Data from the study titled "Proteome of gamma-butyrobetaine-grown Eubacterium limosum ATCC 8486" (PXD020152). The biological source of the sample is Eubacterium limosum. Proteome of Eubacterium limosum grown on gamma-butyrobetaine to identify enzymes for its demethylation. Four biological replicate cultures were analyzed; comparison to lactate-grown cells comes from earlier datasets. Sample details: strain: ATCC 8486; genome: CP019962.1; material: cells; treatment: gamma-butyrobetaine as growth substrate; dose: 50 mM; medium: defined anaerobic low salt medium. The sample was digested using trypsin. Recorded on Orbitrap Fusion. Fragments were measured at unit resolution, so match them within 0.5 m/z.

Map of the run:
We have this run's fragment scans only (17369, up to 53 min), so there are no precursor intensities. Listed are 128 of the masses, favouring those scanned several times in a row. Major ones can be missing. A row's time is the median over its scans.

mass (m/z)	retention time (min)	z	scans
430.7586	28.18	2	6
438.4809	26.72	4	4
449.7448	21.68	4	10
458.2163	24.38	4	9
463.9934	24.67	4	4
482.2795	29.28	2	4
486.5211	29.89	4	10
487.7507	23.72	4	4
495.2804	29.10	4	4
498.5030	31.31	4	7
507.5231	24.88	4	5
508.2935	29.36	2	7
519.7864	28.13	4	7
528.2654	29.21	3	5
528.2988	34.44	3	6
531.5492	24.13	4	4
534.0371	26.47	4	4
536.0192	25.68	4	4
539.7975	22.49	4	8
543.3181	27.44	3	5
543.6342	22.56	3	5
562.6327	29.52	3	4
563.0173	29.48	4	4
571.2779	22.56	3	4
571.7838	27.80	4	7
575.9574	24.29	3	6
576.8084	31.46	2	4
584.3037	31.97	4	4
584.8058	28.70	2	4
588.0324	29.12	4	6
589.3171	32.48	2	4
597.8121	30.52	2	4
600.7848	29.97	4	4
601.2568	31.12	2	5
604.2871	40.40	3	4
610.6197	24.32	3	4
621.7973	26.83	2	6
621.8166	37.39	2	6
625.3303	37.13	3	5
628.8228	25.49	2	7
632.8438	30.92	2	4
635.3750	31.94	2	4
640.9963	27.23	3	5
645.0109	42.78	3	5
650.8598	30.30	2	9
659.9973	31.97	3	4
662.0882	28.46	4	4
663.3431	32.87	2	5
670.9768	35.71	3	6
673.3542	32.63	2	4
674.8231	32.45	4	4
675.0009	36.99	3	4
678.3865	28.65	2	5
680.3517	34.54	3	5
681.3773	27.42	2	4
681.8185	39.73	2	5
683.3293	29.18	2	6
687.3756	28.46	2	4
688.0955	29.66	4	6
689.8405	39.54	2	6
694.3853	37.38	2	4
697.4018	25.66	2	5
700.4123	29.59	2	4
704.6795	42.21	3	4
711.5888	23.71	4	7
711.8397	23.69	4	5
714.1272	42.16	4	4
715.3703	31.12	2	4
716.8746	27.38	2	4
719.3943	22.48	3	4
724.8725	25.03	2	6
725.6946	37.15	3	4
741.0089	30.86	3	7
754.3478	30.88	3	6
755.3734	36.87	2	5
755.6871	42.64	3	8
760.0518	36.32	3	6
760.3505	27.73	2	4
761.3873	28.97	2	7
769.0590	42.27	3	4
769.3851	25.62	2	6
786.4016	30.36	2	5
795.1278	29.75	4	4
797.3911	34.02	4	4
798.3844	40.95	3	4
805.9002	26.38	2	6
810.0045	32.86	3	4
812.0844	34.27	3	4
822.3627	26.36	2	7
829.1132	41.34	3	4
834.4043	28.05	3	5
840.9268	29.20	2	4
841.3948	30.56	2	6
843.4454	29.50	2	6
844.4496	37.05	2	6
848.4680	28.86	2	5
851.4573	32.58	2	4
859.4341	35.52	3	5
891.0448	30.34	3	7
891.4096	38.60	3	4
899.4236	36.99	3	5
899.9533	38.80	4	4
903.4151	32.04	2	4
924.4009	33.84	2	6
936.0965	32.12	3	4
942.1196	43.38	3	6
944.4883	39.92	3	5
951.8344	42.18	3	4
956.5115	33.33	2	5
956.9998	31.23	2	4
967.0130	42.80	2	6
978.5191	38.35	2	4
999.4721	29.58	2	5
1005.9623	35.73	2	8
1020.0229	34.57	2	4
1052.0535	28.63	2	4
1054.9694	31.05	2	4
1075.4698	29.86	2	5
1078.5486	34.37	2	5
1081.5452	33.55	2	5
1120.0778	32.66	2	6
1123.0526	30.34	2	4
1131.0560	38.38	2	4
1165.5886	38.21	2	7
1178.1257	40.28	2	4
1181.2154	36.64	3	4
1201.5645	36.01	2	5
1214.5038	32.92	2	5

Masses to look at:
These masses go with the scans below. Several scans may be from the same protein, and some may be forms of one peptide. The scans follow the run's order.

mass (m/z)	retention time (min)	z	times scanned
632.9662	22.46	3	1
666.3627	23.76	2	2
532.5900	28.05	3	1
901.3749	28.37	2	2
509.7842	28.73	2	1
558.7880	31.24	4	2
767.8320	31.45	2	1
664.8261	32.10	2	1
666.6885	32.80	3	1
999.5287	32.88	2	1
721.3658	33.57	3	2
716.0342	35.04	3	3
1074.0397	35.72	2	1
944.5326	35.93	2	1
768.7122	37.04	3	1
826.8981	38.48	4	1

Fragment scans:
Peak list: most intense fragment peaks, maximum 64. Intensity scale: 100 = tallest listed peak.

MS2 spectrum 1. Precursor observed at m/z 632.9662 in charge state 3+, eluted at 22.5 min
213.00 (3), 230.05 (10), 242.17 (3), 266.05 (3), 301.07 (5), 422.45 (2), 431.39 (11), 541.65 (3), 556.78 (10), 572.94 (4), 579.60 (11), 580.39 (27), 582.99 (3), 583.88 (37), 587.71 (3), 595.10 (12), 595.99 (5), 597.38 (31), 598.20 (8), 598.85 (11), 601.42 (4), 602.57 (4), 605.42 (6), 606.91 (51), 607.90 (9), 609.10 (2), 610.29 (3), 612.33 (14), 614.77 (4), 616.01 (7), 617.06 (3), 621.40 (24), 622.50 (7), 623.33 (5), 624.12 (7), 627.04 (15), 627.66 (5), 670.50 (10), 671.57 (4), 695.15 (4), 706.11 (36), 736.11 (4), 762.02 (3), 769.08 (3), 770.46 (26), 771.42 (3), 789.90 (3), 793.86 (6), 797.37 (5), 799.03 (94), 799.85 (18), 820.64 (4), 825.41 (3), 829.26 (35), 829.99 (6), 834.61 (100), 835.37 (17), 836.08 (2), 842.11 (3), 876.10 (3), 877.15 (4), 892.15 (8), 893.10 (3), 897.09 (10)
Marked peaks: 605.42 (y5); 431.39 (y7++ +KK); 670.50 (y11++); 706.11 (y12++ +A); 770.46 (y13++ +E); 799.03 (y14++ +G); 834.61 (y15++ +A); 556.78 (y15+++); 892.15 (y16++ +D); 595.10 (y16+++); 230.05 (b2 +ND); 301.07 (b3 +A); 213.00 (b2-NH3)
Proposed sequence: NDAGEASFEDKKDEITK (prob. 0.99)

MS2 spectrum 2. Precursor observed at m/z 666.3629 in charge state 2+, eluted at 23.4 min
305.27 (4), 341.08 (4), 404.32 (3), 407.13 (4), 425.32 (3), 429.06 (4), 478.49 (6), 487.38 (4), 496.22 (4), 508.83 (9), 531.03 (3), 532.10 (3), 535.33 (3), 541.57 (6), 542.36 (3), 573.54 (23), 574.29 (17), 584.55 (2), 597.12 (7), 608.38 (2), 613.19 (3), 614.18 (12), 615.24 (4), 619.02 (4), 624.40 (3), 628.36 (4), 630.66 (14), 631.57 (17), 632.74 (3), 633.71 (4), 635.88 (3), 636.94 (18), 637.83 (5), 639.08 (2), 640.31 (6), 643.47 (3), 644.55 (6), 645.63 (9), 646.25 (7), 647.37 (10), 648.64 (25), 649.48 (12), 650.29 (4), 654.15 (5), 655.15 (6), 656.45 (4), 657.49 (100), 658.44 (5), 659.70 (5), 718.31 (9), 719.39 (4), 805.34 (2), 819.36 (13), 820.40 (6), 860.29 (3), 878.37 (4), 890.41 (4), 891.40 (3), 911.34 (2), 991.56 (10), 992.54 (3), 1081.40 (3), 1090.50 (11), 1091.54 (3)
Marked peaks: 305.27 (y3 +ASK); 404.32 (y4 +V); 647.37 (y7 +DGA); 718.31 (y8 +A); 819.36 (y9 +T); 890.41 (y10 +A); 991.56 (y11 +T); 1090.50 (y12 +V); 341.08 (b3 +QIV); 614.18 (b6 +TAT); 425.32 (b4-NH3); 597.12 (b6-NH3); 911.34 (b10-NH3); 1081.40 (b12-NH3); 657.49 (parent-H2O++); 615.24 (b6 isotope); 719.39 (y8 isotope); 820.40 (y9 isotope); 992.54 (y11 isotope); 1091.54 (y12 isotope)
Proposed sequence: QIVTATADGAVASK (prob. 0.99)

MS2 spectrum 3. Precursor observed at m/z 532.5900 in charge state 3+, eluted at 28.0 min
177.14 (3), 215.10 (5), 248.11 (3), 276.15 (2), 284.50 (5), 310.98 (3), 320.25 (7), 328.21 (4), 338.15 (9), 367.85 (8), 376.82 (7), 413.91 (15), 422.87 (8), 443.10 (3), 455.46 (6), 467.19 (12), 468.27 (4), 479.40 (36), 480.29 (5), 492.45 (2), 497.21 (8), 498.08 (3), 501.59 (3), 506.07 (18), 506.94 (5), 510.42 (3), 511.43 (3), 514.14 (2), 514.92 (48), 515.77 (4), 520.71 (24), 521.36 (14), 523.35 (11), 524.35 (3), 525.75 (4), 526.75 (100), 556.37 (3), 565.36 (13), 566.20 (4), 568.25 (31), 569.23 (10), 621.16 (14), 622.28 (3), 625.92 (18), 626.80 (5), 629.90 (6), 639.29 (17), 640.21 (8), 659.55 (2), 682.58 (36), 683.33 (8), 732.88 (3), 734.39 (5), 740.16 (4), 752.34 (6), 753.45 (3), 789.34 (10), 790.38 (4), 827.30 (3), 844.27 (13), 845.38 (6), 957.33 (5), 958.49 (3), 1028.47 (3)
Marked peaks: 338.15 (y2 +YR); 467.19 (y3 +E); 568.25 (y4 +T); 639.29 (y5 +A); 752.34 (y6 +L); 215.10 (b2 +VD); 328.21 (b3 +I); 443.10 (b4 +D); 844.27 (b8); 957.33 (b9 +L); 479.40 (b9++); 1028.47 (b10 +A); 514.92 (b10++); 565.36 (b11++ +T); 629.90 (b12++ +E); 734.39 (y6-H2O); 625.92 (y11-H2O++); 827.30 (b8-NH3); 413.91 (b8-H2O++); 526.75 (parent-H2O+++); 468.27 (y3 isotope); 569.23 (y4 isotope); 640.21 (y5 isotope); 753.45 (y6 isotope); 845.38 (b8 isotope); 958.49 (b9 isotope)
Proposed sequence: VDIDENSALATEYR (prob. 0.99)

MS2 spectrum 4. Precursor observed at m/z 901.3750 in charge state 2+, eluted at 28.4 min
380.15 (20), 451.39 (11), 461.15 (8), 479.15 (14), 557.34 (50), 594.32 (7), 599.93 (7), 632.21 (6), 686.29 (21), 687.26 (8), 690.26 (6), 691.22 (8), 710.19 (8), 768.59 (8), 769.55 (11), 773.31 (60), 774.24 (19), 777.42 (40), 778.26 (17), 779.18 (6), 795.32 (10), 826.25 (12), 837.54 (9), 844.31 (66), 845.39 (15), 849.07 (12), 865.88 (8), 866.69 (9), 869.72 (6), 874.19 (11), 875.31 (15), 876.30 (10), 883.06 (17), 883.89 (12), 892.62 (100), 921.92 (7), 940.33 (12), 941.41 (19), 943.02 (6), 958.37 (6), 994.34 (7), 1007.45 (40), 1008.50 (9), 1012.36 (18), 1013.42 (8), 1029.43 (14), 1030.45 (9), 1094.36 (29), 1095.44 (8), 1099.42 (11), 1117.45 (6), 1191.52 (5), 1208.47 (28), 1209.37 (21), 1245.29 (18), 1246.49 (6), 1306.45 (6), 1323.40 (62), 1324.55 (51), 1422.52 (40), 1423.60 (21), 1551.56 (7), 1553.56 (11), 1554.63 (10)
Marked peaks: 557.34 (y4); 686.29 (y5 +E); 773.31 (y6 +S); 844.31 (y7 +A); 1007.45 (y8 +Y); 1094.36 (y9 +S); 1208.47 (y10 +N); 1323.40 (y11 +D); 1422.52 (y12 +V); 1553.56 (y13 +M); 777.42 (y13++); 380.15 (b3 +TFM); 479.15 (b4 +V); 594.32 (b5 +D); 795.32 (b7 +NS); 958.37 (b8 +Y); 1029.43 (b9 +A); 826.25 (y7-H2O); 1191.52 (y10-NH3); 1306.45 (y11-NH3); 461.15 (b4-H2O); 690.26 (b6-H2O); 691.22 (b6-NH3); 940.33 (b8-H2O); 941.41 (b8-NH3); 1012.36 (b9-NH3); 1099.42 (b10-NH3); 1551.56 (b13-NH3); 892.62 (parent-H2O++); 687.26 (y5 isotope); 774.24 (y6 isotope); 845.39 (y7 isotope); 1008.50 (y8 isotope); 1013.42 (b9-NH3 isotope); 1030.45 (b9 isotope); 1095.44 (y9 isotope); 1209.37 (y10 isotope); 1324.55 (y11 isotope); 1423.60 (y12 isotope); 1554.63 (y13 isotope)
Proposed sequence: TFMVDNSYASEC[Carbamidomethyl]YSK (prob. 0.99)

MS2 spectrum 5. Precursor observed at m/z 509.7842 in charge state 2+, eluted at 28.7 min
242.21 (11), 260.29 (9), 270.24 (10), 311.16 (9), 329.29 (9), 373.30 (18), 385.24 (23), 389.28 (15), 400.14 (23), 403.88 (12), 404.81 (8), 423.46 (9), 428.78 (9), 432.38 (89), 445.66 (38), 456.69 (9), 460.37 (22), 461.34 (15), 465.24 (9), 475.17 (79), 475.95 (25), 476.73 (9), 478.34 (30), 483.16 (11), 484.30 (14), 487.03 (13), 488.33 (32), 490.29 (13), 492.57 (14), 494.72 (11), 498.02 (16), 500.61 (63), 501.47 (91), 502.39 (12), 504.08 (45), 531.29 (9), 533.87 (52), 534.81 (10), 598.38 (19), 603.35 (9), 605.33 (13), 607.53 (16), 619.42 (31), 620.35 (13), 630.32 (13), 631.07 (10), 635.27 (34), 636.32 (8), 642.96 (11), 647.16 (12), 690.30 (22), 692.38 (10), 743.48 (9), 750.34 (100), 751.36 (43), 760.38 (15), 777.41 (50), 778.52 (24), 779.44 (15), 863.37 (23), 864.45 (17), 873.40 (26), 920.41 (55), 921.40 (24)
Marked peaks: 389.28 (y3 +LEK); 488.33 (y4 +V); 619.42 (y5 +M); 690.30 (y6 +A); 777.41 (y7 +S); 445.66 (y8++ +L); 242.21 (b3 +AGL); 329.29 (b4 +S); 400.14 (b5 +A); 531.29 (b6 +M); 630.32 (b7 +V); 743.48 (b8 +L); 311.16 (b4-H2O); 500.61 (parent-H2O++); 620.35 (y5 isotope); 778.52 (y7 isotope)
Proposed sequence: AGLSAMVLEK (prob. 0.99)

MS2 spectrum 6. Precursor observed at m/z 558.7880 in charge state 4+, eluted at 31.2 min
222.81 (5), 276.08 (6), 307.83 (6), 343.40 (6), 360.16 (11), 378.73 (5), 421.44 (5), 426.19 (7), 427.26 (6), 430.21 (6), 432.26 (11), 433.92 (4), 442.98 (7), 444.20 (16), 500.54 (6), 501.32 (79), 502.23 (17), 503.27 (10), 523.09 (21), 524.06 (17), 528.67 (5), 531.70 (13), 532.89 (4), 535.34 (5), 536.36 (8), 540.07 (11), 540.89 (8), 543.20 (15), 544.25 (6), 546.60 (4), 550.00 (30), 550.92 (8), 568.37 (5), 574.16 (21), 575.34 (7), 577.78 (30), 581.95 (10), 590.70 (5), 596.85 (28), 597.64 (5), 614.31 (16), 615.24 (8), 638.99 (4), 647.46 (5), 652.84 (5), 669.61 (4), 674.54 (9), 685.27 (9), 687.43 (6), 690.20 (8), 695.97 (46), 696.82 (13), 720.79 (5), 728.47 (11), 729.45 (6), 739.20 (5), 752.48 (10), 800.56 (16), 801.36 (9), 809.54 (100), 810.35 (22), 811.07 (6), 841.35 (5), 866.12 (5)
Marked peaks: 276.08 (y2 +EK); 444.20 (y4 +PA); 501.32 (y5 +G); 614.31 (y6 +I); 728.47 (y7 +N); 841.35 (y8 +L); 535.34 (y10++ +LD); 674.54 (y12++ +DY); 685.27 (b6); 581.95 (b11++); 695.97 (b13++ +LD); 752.48 (b14++ +L); 809.54 (b15++ +N); 866.12 (b16++ +I); 426.19 (y4-H2O); 800.56 (b15-H2O++); 502.23 (y5 isotope); 615.24 (y6 isotope); 729.45 (y7 isotope)
Proposed sequence: AKEQLDAGADYLDLNIGPAEK via the M+1 peak (prob. 0.99)

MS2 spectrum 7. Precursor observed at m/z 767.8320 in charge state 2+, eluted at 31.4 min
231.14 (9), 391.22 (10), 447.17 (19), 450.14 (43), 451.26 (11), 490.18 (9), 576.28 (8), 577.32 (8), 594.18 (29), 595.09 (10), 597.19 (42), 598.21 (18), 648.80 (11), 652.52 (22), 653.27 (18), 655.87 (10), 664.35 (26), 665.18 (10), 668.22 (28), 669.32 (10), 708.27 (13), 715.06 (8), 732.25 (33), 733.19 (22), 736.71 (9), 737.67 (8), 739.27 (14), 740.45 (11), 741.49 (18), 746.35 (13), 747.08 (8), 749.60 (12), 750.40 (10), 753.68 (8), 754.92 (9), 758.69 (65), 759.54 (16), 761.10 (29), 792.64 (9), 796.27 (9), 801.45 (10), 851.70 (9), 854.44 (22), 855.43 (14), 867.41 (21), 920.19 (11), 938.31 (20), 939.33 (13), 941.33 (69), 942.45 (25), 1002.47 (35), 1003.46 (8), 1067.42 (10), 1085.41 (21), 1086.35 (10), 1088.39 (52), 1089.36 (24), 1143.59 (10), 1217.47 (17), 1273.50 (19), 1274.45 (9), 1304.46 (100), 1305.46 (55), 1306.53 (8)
Marked peaks: 450.14 (y4); 597.19 (y5 +F); 668.22 (y6 +A); 739.27 (y7 +A); 854.44 (y8 +D); 941.33 (y9 +S); 1088.39 (y10 +F); 1217.47 (y11 +E); 1304.46 (y12 +S); 231.14 (b2 +MV); 447.17 (b4 +SE); 594.18 (b5 +F); 796.27 (b7 +SD); 867.41 (b8 +A); 938.31 (b9 +A); 1085.41 (b10 +F); 1273.50 (b12 +GM); 576.28 (b5-H2O); 1067.42 (b10-H2O); 653.27 (a6); 758.69 (parent-H2O++); 451.26 (y4 isotope); 595.09 (b5 isotope); 598.21 (y5 isotope); 669.32 (y6 isotope); 855.43 (y8 isotope); 939.33 (b9 isotope); 942.45 (y9 isotope); 1086.35 (b10 isotope); 1089.36 (y10 isotope); 1274.45 (b12 isotope); 1305.46 (y12 isotope)
Proposed sequence: MVSEFSDAAFGMDK (prob. 0.99)

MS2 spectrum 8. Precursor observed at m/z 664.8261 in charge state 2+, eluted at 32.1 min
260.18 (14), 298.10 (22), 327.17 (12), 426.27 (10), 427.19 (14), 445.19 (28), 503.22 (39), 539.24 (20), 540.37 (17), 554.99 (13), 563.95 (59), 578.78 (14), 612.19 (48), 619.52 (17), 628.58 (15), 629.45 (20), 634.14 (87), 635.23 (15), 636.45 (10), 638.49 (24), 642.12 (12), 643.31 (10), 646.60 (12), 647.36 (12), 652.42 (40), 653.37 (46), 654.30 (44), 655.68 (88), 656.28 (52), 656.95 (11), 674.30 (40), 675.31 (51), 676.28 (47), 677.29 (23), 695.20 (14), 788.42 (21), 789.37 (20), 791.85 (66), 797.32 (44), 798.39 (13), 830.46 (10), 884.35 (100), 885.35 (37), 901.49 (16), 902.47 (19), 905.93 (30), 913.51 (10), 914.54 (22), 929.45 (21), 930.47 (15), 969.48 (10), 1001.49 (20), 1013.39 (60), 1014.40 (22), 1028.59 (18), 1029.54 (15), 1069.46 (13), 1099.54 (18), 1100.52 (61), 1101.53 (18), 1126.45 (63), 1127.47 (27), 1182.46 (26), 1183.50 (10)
Marked peaks: 260.18 (y2 +LK); 503.22 (y4 +DQ); 634.14 (y5 +M); 797.32 (y6 +Y); 884.35 (y7 +S); 1013.39 (y8 +E); 1126.45 (y9 +L); 563.95 (y9++); 445.19 (b4); 695.20 (b6 +SY); 1069.46 (b9 +MDQ); 1182.46 (b10 +L); 298.10 (b3-H2O); 427.19 (b4-H2O); 655.68 (parent-H2O++); 635.23 (y5 isotope); 798.39 (y6 isotope); 885.35 (y7 isotope); 1014.40 (y8 isotope); 1127.47 (y9 isotope); 1183.50 (b10 isotope)
Proposed sequence: TTLESYMDQLK (prob. 0.99)

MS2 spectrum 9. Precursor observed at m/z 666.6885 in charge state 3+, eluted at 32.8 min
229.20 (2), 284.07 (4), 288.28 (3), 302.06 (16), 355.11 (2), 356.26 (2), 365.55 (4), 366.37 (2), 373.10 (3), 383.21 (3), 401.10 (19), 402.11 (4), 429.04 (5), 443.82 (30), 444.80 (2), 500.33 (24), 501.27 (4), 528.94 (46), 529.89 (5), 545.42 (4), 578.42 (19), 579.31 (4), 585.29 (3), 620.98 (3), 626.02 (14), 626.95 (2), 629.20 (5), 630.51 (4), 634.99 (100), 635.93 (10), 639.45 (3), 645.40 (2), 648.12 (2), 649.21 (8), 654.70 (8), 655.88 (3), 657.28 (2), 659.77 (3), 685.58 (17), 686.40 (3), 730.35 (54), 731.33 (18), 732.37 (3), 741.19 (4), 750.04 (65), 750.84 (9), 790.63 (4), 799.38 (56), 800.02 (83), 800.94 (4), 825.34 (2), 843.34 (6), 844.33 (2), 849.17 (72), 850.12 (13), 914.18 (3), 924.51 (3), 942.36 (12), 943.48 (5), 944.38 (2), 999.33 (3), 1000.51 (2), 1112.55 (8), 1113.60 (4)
Marked peaks: 288.28 (y2 +LR); 730.35 (y6); 443.82 (y7++ +R); 528.94 (y9++ +GL); 578.42 (y10++ +V); 685.58 (y12++ +TL); 750.04 (y13++ +E); 799.38 (y14++ +V); 849.17 (y15++ +V); 302.06 (b3 +DGE); 401.10 (b4 +V); 629.20 (b6 +VE); 843.34 (b8 +TL); 942.36 (b9 +V); 1112.55 (b11 +GL); 284.07 (b3-H2O); 383.21 (b4-H2O); 825.34 (b8-H2O); 373.10 (a4); 626.02 (b12-H2O++ or y11-H2O++); 634.99 (y11++ or b12++); 402.11 (b4 isotope); 731.33 (y6 isotope); 844.33 (b8 isotope); 943.48 (b9 isotope); 1113.60 (b11 isotope)
Proposed sequence: DGEVVETLVGLRPESELR (prob. 0.99)

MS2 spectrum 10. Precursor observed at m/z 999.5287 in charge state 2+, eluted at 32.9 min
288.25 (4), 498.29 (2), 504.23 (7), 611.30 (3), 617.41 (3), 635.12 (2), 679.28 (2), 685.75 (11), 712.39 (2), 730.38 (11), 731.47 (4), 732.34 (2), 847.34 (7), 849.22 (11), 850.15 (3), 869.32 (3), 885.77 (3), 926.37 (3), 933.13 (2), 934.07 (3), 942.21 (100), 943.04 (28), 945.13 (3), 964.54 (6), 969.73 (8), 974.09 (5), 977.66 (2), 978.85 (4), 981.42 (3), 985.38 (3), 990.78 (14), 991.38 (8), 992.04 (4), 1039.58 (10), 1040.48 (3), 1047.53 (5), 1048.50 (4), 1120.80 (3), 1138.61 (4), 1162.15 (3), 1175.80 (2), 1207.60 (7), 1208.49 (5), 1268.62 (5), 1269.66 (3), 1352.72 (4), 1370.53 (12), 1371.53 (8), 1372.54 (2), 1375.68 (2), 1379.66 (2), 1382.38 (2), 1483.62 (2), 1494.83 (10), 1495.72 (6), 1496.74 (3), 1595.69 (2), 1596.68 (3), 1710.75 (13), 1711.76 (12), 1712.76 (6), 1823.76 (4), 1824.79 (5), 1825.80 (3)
The same neutral mass as scan 9, in a different charge state and at about the same time. Shared peaks include scan 9's y2, y12++ and y15++.
Marked peaks: 288.25 (y2 +LR); 504.23 (y4 +SE); 685.75 (y12++); 849.22 (y15++ +VVE); 942.21 (y17++ +GE); 1494.83 (b14); 1710.75 (b16 +SE); 1823.76 (b17 +L); 869.32 (y7-NH3); 1039.58 (y9-NH3); 1138.61 (y10-NH3); 1352.72 (y12-NH3); 611.30 (b6-H2O); 730.38 (y6 or b7); 990.78 (parent-H2O++); 991.38 (parent-NH3++); 1040.48 (y9-NH3 isotope); 1495.72 (b14 isotope); 1711.76 (b16 isotope); 1824.79 (b17 isotope)
Proposed sequence: DGEVVETLVGLRPESELR (prob. 0.99)

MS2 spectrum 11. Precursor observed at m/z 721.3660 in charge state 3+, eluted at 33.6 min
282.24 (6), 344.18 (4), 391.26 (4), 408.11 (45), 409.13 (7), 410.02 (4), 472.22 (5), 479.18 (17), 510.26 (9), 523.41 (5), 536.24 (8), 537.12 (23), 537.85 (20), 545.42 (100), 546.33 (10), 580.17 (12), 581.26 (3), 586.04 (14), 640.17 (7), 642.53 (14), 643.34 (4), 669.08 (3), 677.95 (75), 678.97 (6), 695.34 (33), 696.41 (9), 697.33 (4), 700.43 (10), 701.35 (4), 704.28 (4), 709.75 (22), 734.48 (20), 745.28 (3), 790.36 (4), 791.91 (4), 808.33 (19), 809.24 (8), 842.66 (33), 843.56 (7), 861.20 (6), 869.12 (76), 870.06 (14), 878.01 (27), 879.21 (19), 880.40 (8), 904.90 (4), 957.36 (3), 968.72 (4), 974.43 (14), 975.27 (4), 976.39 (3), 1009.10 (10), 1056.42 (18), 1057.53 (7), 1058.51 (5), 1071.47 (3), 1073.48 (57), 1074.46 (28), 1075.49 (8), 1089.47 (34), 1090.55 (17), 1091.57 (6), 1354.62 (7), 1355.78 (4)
Marked peaks: 408.11 (y3 +NM[Oxidation]K); 479.18 (y4 +A); 580.17 (y5 +T); 695.34 (y6 +D); 808.33 (y7 +L); 1089.47 (y10 +PLA); 545.42 (y10++); 709.75 (y13++ +DNV); 904.90 (y16++ +ENF); 745.28 (b6); 974.43 (b8 +DN); 1073.48 (b9 +V); 537.12 (b9++); 642.53 (b11++ +PL); 1354.62 (b12 +A); 677.95 (b12++); 734.48 (b13++ +L); 791.91 (b14++ +D); 842.66 (b15++ +T); 878.01 (b16++ +A); 790.36 (y7-H2O); 1071.47 (y10-H2O); 536.24 (y10-H2O++); 700.43 (y13-H2O++); 957.36 (b8-NH3); 1056.42 (b9-NH3); 869.12 (b16-H2O++); 586.04 (b10++ or y11-H2O++); 409.13 (y3 isotope); 696.41 (y6 isotope); 809.24 (y7 isotope); 975.27 (b8 isotope); 1057.53 (b9-NH3 isotope); 1074.46 (b9 isotope); 1090.55 (y10 isotope); 1355.78 (b12 isotope)
Proposed sequence: LLQENFDNVPLALDTANM[Oxidation]K (prob. 0.99)

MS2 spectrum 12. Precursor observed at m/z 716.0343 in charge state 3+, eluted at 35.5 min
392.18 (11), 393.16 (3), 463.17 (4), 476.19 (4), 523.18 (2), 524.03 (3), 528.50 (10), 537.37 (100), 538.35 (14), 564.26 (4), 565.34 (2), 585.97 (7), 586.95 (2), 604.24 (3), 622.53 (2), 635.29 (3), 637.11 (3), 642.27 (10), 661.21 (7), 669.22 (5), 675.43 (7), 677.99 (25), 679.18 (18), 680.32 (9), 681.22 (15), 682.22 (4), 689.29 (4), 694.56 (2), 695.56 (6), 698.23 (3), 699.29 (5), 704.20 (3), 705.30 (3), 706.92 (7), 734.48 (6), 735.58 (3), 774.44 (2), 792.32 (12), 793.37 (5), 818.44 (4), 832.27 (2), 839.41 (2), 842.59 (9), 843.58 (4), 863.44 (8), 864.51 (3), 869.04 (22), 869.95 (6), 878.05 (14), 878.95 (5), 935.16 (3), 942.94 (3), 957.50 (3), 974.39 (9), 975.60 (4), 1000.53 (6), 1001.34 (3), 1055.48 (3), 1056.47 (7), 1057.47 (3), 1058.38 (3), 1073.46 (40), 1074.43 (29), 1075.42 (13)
Compared with scan 11, the neutral mass is about 16.00 Da lighter. The peaks in common include scan 11's b8, b11++, b12++, b15++ and b16++. Shifted by that mass: scan 11's y3 to 392.18, y4 to 463.17, y5 to 564.26, y7 to 792.32.
Marked peaks: 392.18 (y3 +NMK); 463.17 (y4 +A); 564.26 (y5 +T); 792.32 (y7 +LD); 863.44 (y8 +A); 974.39 (b8); 642.27 (b11++ +VPL); 677.99 (b12++ +A); 842.59 (b15++ +LDT); 878.05 (b16++ +A); 661.21 (y6-H2O); 869.04 (b16-H2O++); 537.37 (y10++ or b9++); 1073.46 (y10 or b9); 393.16 (y3 isotope); 793.37 (y7 isotope); 864.51 (y8 isotope)
Proposed sequence: LLQENFDNVPLALDTANMK (prob. 0.99)

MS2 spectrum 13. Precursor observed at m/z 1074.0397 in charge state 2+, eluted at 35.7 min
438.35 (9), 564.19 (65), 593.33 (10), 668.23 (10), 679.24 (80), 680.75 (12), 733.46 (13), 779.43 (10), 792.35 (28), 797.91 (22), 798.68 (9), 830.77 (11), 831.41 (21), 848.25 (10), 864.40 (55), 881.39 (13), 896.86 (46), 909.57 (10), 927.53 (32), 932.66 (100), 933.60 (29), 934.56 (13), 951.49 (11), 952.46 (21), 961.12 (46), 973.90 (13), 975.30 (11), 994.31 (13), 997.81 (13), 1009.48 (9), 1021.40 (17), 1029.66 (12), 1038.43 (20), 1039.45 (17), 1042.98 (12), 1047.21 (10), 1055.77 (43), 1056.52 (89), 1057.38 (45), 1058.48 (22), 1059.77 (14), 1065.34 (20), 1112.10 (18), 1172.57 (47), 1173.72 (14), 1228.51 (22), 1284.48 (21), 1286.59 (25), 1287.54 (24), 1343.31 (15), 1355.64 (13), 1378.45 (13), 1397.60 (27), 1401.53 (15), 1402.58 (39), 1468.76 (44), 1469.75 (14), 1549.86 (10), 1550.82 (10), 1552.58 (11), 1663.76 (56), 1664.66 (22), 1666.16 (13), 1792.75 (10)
Marked peaks: 564.19 (y5); 679.24 (y6 +D); 792.35 (y7 +L); 1172.57 (y11); 1402.58 (y13 +DN[Deamidated]); 1663.76 (y15 +NF); 1792.75 (y16 +E); 896.86 (y16++); 961.12 (y17++ +Q); 975.30 (b8); 1284.48 (b11 +VPL); 1355.64 (b12 +A); 1468.76 (b13 +L); 1056.52 (y10-NH3 or b9-H2O); 1173.72 (y11 isotope); 1469.75 (b13 isotope); 1664.66 (y15 isotope)
Proposed sequence: LLQENFDN[Deamidated]VPLALDTANMK (prob. 0.85); else LLQEN[Deamidated]FDNVPLALDTANMK (prob. 0.10)

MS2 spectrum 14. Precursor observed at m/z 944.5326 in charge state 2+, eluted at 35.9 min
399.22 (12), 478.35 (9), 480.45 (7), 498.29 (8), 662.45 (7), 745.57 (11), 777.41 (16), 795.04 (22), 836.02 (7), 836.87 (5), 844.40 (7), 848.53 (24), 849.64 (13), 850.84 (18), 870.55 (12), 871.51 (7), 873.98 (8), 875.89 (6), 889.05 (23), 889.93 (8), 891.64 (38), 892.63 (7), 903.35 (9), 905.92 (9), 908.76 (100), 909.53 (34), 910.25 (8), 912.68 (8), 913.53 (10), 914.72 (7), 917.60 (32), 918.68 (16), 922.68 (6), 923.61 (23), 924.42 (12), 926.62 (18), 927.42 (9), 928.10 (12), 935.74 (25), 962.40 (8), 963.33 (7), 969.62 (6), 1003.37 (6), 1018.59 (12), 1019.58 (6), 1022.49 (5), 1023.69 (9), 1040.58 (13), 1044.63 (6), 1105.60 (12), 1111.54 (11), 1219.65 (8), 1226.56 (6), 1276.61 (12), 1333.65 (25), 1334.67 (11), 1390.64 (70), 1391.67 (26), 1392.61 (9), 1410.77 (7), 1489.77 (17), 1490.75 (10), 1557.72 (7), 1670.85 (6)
Marked peaks: 478.35 (y4); 662.45 (y6 +AL); 777.41 (y7 +D); 848.53 (y8 +A); 1018.59 (y10 +AV); 1105.60 (y11 +S); 1219.65 (y12 +N); 1276.61 (y13 +G); 1333.65 (y14 +G); 1390.64 (y15 +G); 1489.77 (y16 +V); 745.57 (y16++); 795.04 (y17++ +V); 844.40 (y18++ +V); 399.22 (b4); 498.29 (b5 +V); 870.55 (b10); 1040.58 (b12 +AV); 1111.54 (b13 +A); 1226.56 (b14 +D); 1410.77 (b16 +AL); 1557.72 (b17 +F); 1022.49 (b12-H2O); 913.53 (a11); 935.74 (parent-H2O++); 849.64 (y8 isotope); 871.51 (b10 isotope); 1019.58 (y10 isotope); 1334.67 (y14 isotope); 1391.67 (y15 isotope); 1490.75 (y16 isotope)
Proposed sequence: TVVVVGGGNSAVADALFLAK (prob. 0.99)

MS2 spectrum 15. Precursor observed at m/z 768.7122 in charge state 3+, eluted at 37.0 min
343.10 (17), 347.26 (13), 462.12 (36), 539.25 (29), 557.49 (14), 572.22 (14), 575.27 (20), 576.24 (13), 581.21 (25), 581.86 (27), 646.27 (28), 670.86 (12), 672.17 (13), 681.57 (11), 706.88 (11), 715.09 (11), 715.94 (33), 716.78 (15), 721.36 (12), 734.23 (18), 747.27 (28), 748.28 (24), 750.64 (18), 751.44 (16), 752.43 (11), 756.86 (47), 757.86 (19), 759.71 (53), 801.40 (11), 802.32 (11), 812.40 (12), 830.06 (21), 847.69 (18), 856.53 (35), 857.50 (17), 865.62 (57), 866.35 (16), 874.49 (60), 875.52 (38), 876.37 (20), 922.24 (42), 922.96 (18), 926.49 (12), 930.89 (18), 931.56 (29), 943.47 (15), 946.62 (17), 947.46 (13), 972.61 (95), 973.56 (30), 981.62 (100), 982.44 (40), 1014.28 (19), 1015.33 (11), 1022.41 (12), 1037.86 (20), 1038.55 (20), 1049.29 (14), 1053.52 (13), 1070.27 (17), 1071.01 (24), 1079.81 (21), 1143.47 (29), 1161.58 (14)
Marked peaks: 347.26 (y3 +SLK); 462.12 (y4 +D); 575.27 (y5 +L); 646.27 (y6 +A); 747.27 (y7 +T); 1161.58 (y11); 581.21 (y11++); 681.57 (y13++ +AE); 874.49 (y17++); 930.89 (y18++ +I); 981.62 (y19++ +T); 1037.86 (y20++ +I); 343.10 (b3 +DNI); 672.17 (b6 +TID); 801.40 (b7 +E); 943.47 (b9 +AA); 1143.47 (b11 +AE); 830.06 (b16++); 865.62 (b17++ +A); 922.24 (b18++ +L); 670.86 (b13-H2O++); 856.53 (b17-H2O++); 572.22 (b11++ or y11-H2O++)
Proposed sequence: DNITIDEAAAESQAQTALDSLK (prob. 0.99)

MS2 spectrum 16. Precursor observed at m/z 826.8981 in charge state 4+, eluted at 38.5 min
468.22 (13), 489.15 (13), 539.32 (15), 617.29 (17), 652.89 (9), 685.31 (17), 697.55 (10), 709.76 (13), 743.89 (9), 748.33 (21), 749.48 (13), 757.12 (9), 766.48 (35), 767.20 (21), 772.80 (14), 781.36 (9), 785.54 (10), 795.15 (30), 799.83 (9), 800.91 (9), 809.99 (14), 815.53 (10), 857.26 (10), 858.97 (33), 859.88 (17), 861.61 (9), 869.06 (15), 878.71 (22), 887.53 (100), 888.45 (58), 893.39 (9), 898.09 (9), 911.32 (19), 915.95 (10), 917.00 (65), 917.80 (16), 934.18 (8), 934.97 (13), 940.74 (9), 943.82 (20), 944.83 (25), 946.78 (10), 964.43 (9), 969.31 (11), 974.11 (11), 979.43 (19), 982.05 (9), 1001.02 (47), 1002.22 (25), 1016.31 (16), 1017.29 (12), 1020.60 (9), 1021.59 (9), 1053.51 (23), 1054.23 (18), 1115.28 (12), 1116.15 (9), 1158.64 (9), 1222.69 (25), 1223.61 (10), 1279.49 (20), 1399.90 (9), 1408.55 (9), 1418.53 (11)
Marked peaks: 489.15 (y4); 617.29 (y5 +Q); 748.33 (y6 +M); 861.61 (y7 +L); 858.97 (y15++); 887.53 (y16++ +G); 1001.02 (y18++ +NI); 1115.28 (y20++ +DL); 743.89 (y20+++); 917.00 (y25+++); 685.31 (b7); 1418.53 (b13); 766.48 (b14++ +I); 795.15 (b15++ +G); 1222.69 (b23++); 1408.55 (b26++ +LMQ); 468.22 (b4-H2O); 943.82 (y17++ or b18++); 749.48 (y6 isotope)
Proposed sequence: EQLDAGADYLDLNIGPAEKDGEELMQWGVK (prob. 0.99)

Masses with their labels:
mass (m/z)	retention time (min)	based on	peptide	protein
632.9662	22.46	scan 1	NDAGEASFEDKKDEITK	peptidylprolyl isomerase (A0AAC9QTH2)
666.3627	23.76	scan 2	QIVTATADGAVASK	Thioredoxin reductase (A0AAC9QR05)
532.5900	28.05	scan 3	VDIDENSALATEYR	trxA
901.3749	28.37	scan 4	TFMVDNSYASEC[Carbamidomethyl]YSK	peptidylprolyl isomerase (A0AAC9QTH2)
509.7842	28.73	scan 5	AGLSAMVLEK	Thioredoxin reductase (A0AAC9QR05)
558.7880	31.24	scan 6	AKEQLDAGADYLDLNIGPAEK via the M+1 peak	acsE
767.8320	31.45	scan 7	MVSEFSDAAFGMDK	peptidylprolyl isomerase (A0AAC9QTH2)
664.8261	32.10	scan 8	TTLESYMDQLK	peptidylprolyl isomerase (A0AAC9QTH2)
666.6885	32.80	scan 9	DGEVVETLVGLRPESELR	trxA
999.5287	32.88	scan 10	DGEVVETLVGLRPESELR	trxA
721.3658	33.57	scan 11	LLQENFDNVPLALDTANM[Oxidation]K	acsE
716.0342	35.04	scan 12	LLQENFDNVPLALDTANMK	acsE
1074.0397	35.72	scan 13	LLQENFDN[Deamidated]VPLALDTANMK (site uncertain)	acsE
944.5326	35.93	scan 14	TVVVVGGGNSAVADALFLAK	Thioredoxin reductase (A0AAC9QR05)
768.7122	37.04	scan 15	DNITIDEAAAESQAQTALDSLK	peptidylprolyl isomerase (A0AAC9QTH2)
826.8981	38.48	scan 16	EQLDAGADYLDLNIGPAEKDGEELMQWGVK	acsE

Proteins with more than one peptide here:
- Scans 1, 4, 7, 8 and 15: 5 peptides of peptidylprolyl isomerase (B2M23_07485, A0AAC9QTH2). These scans cover residues 102-123, 150-164, 392-405, 427-443 and 474-484 of its 497 residues.
- Scans 2, 5 and 14: 3 peptides of Thioredoxin reductase (B2M23_00635, A0AAC9QR05). These scans cover residues 27-36, 147-166 and 285-298 of its 311 residues.
- Scans 3, 9 and 10: 2 peptides of Thioredoxin (trxA, A0AAC9QRG8). These scans cover residues 56-69 and 81-98 of its 107 residues.
- Scans 6, 11, 12, 13 and 16: 3 peptides of Carbon monoxide dehydrogenase (acsE, A0A0U3EME7). These scans cover residues 34-84 of its 261 residues.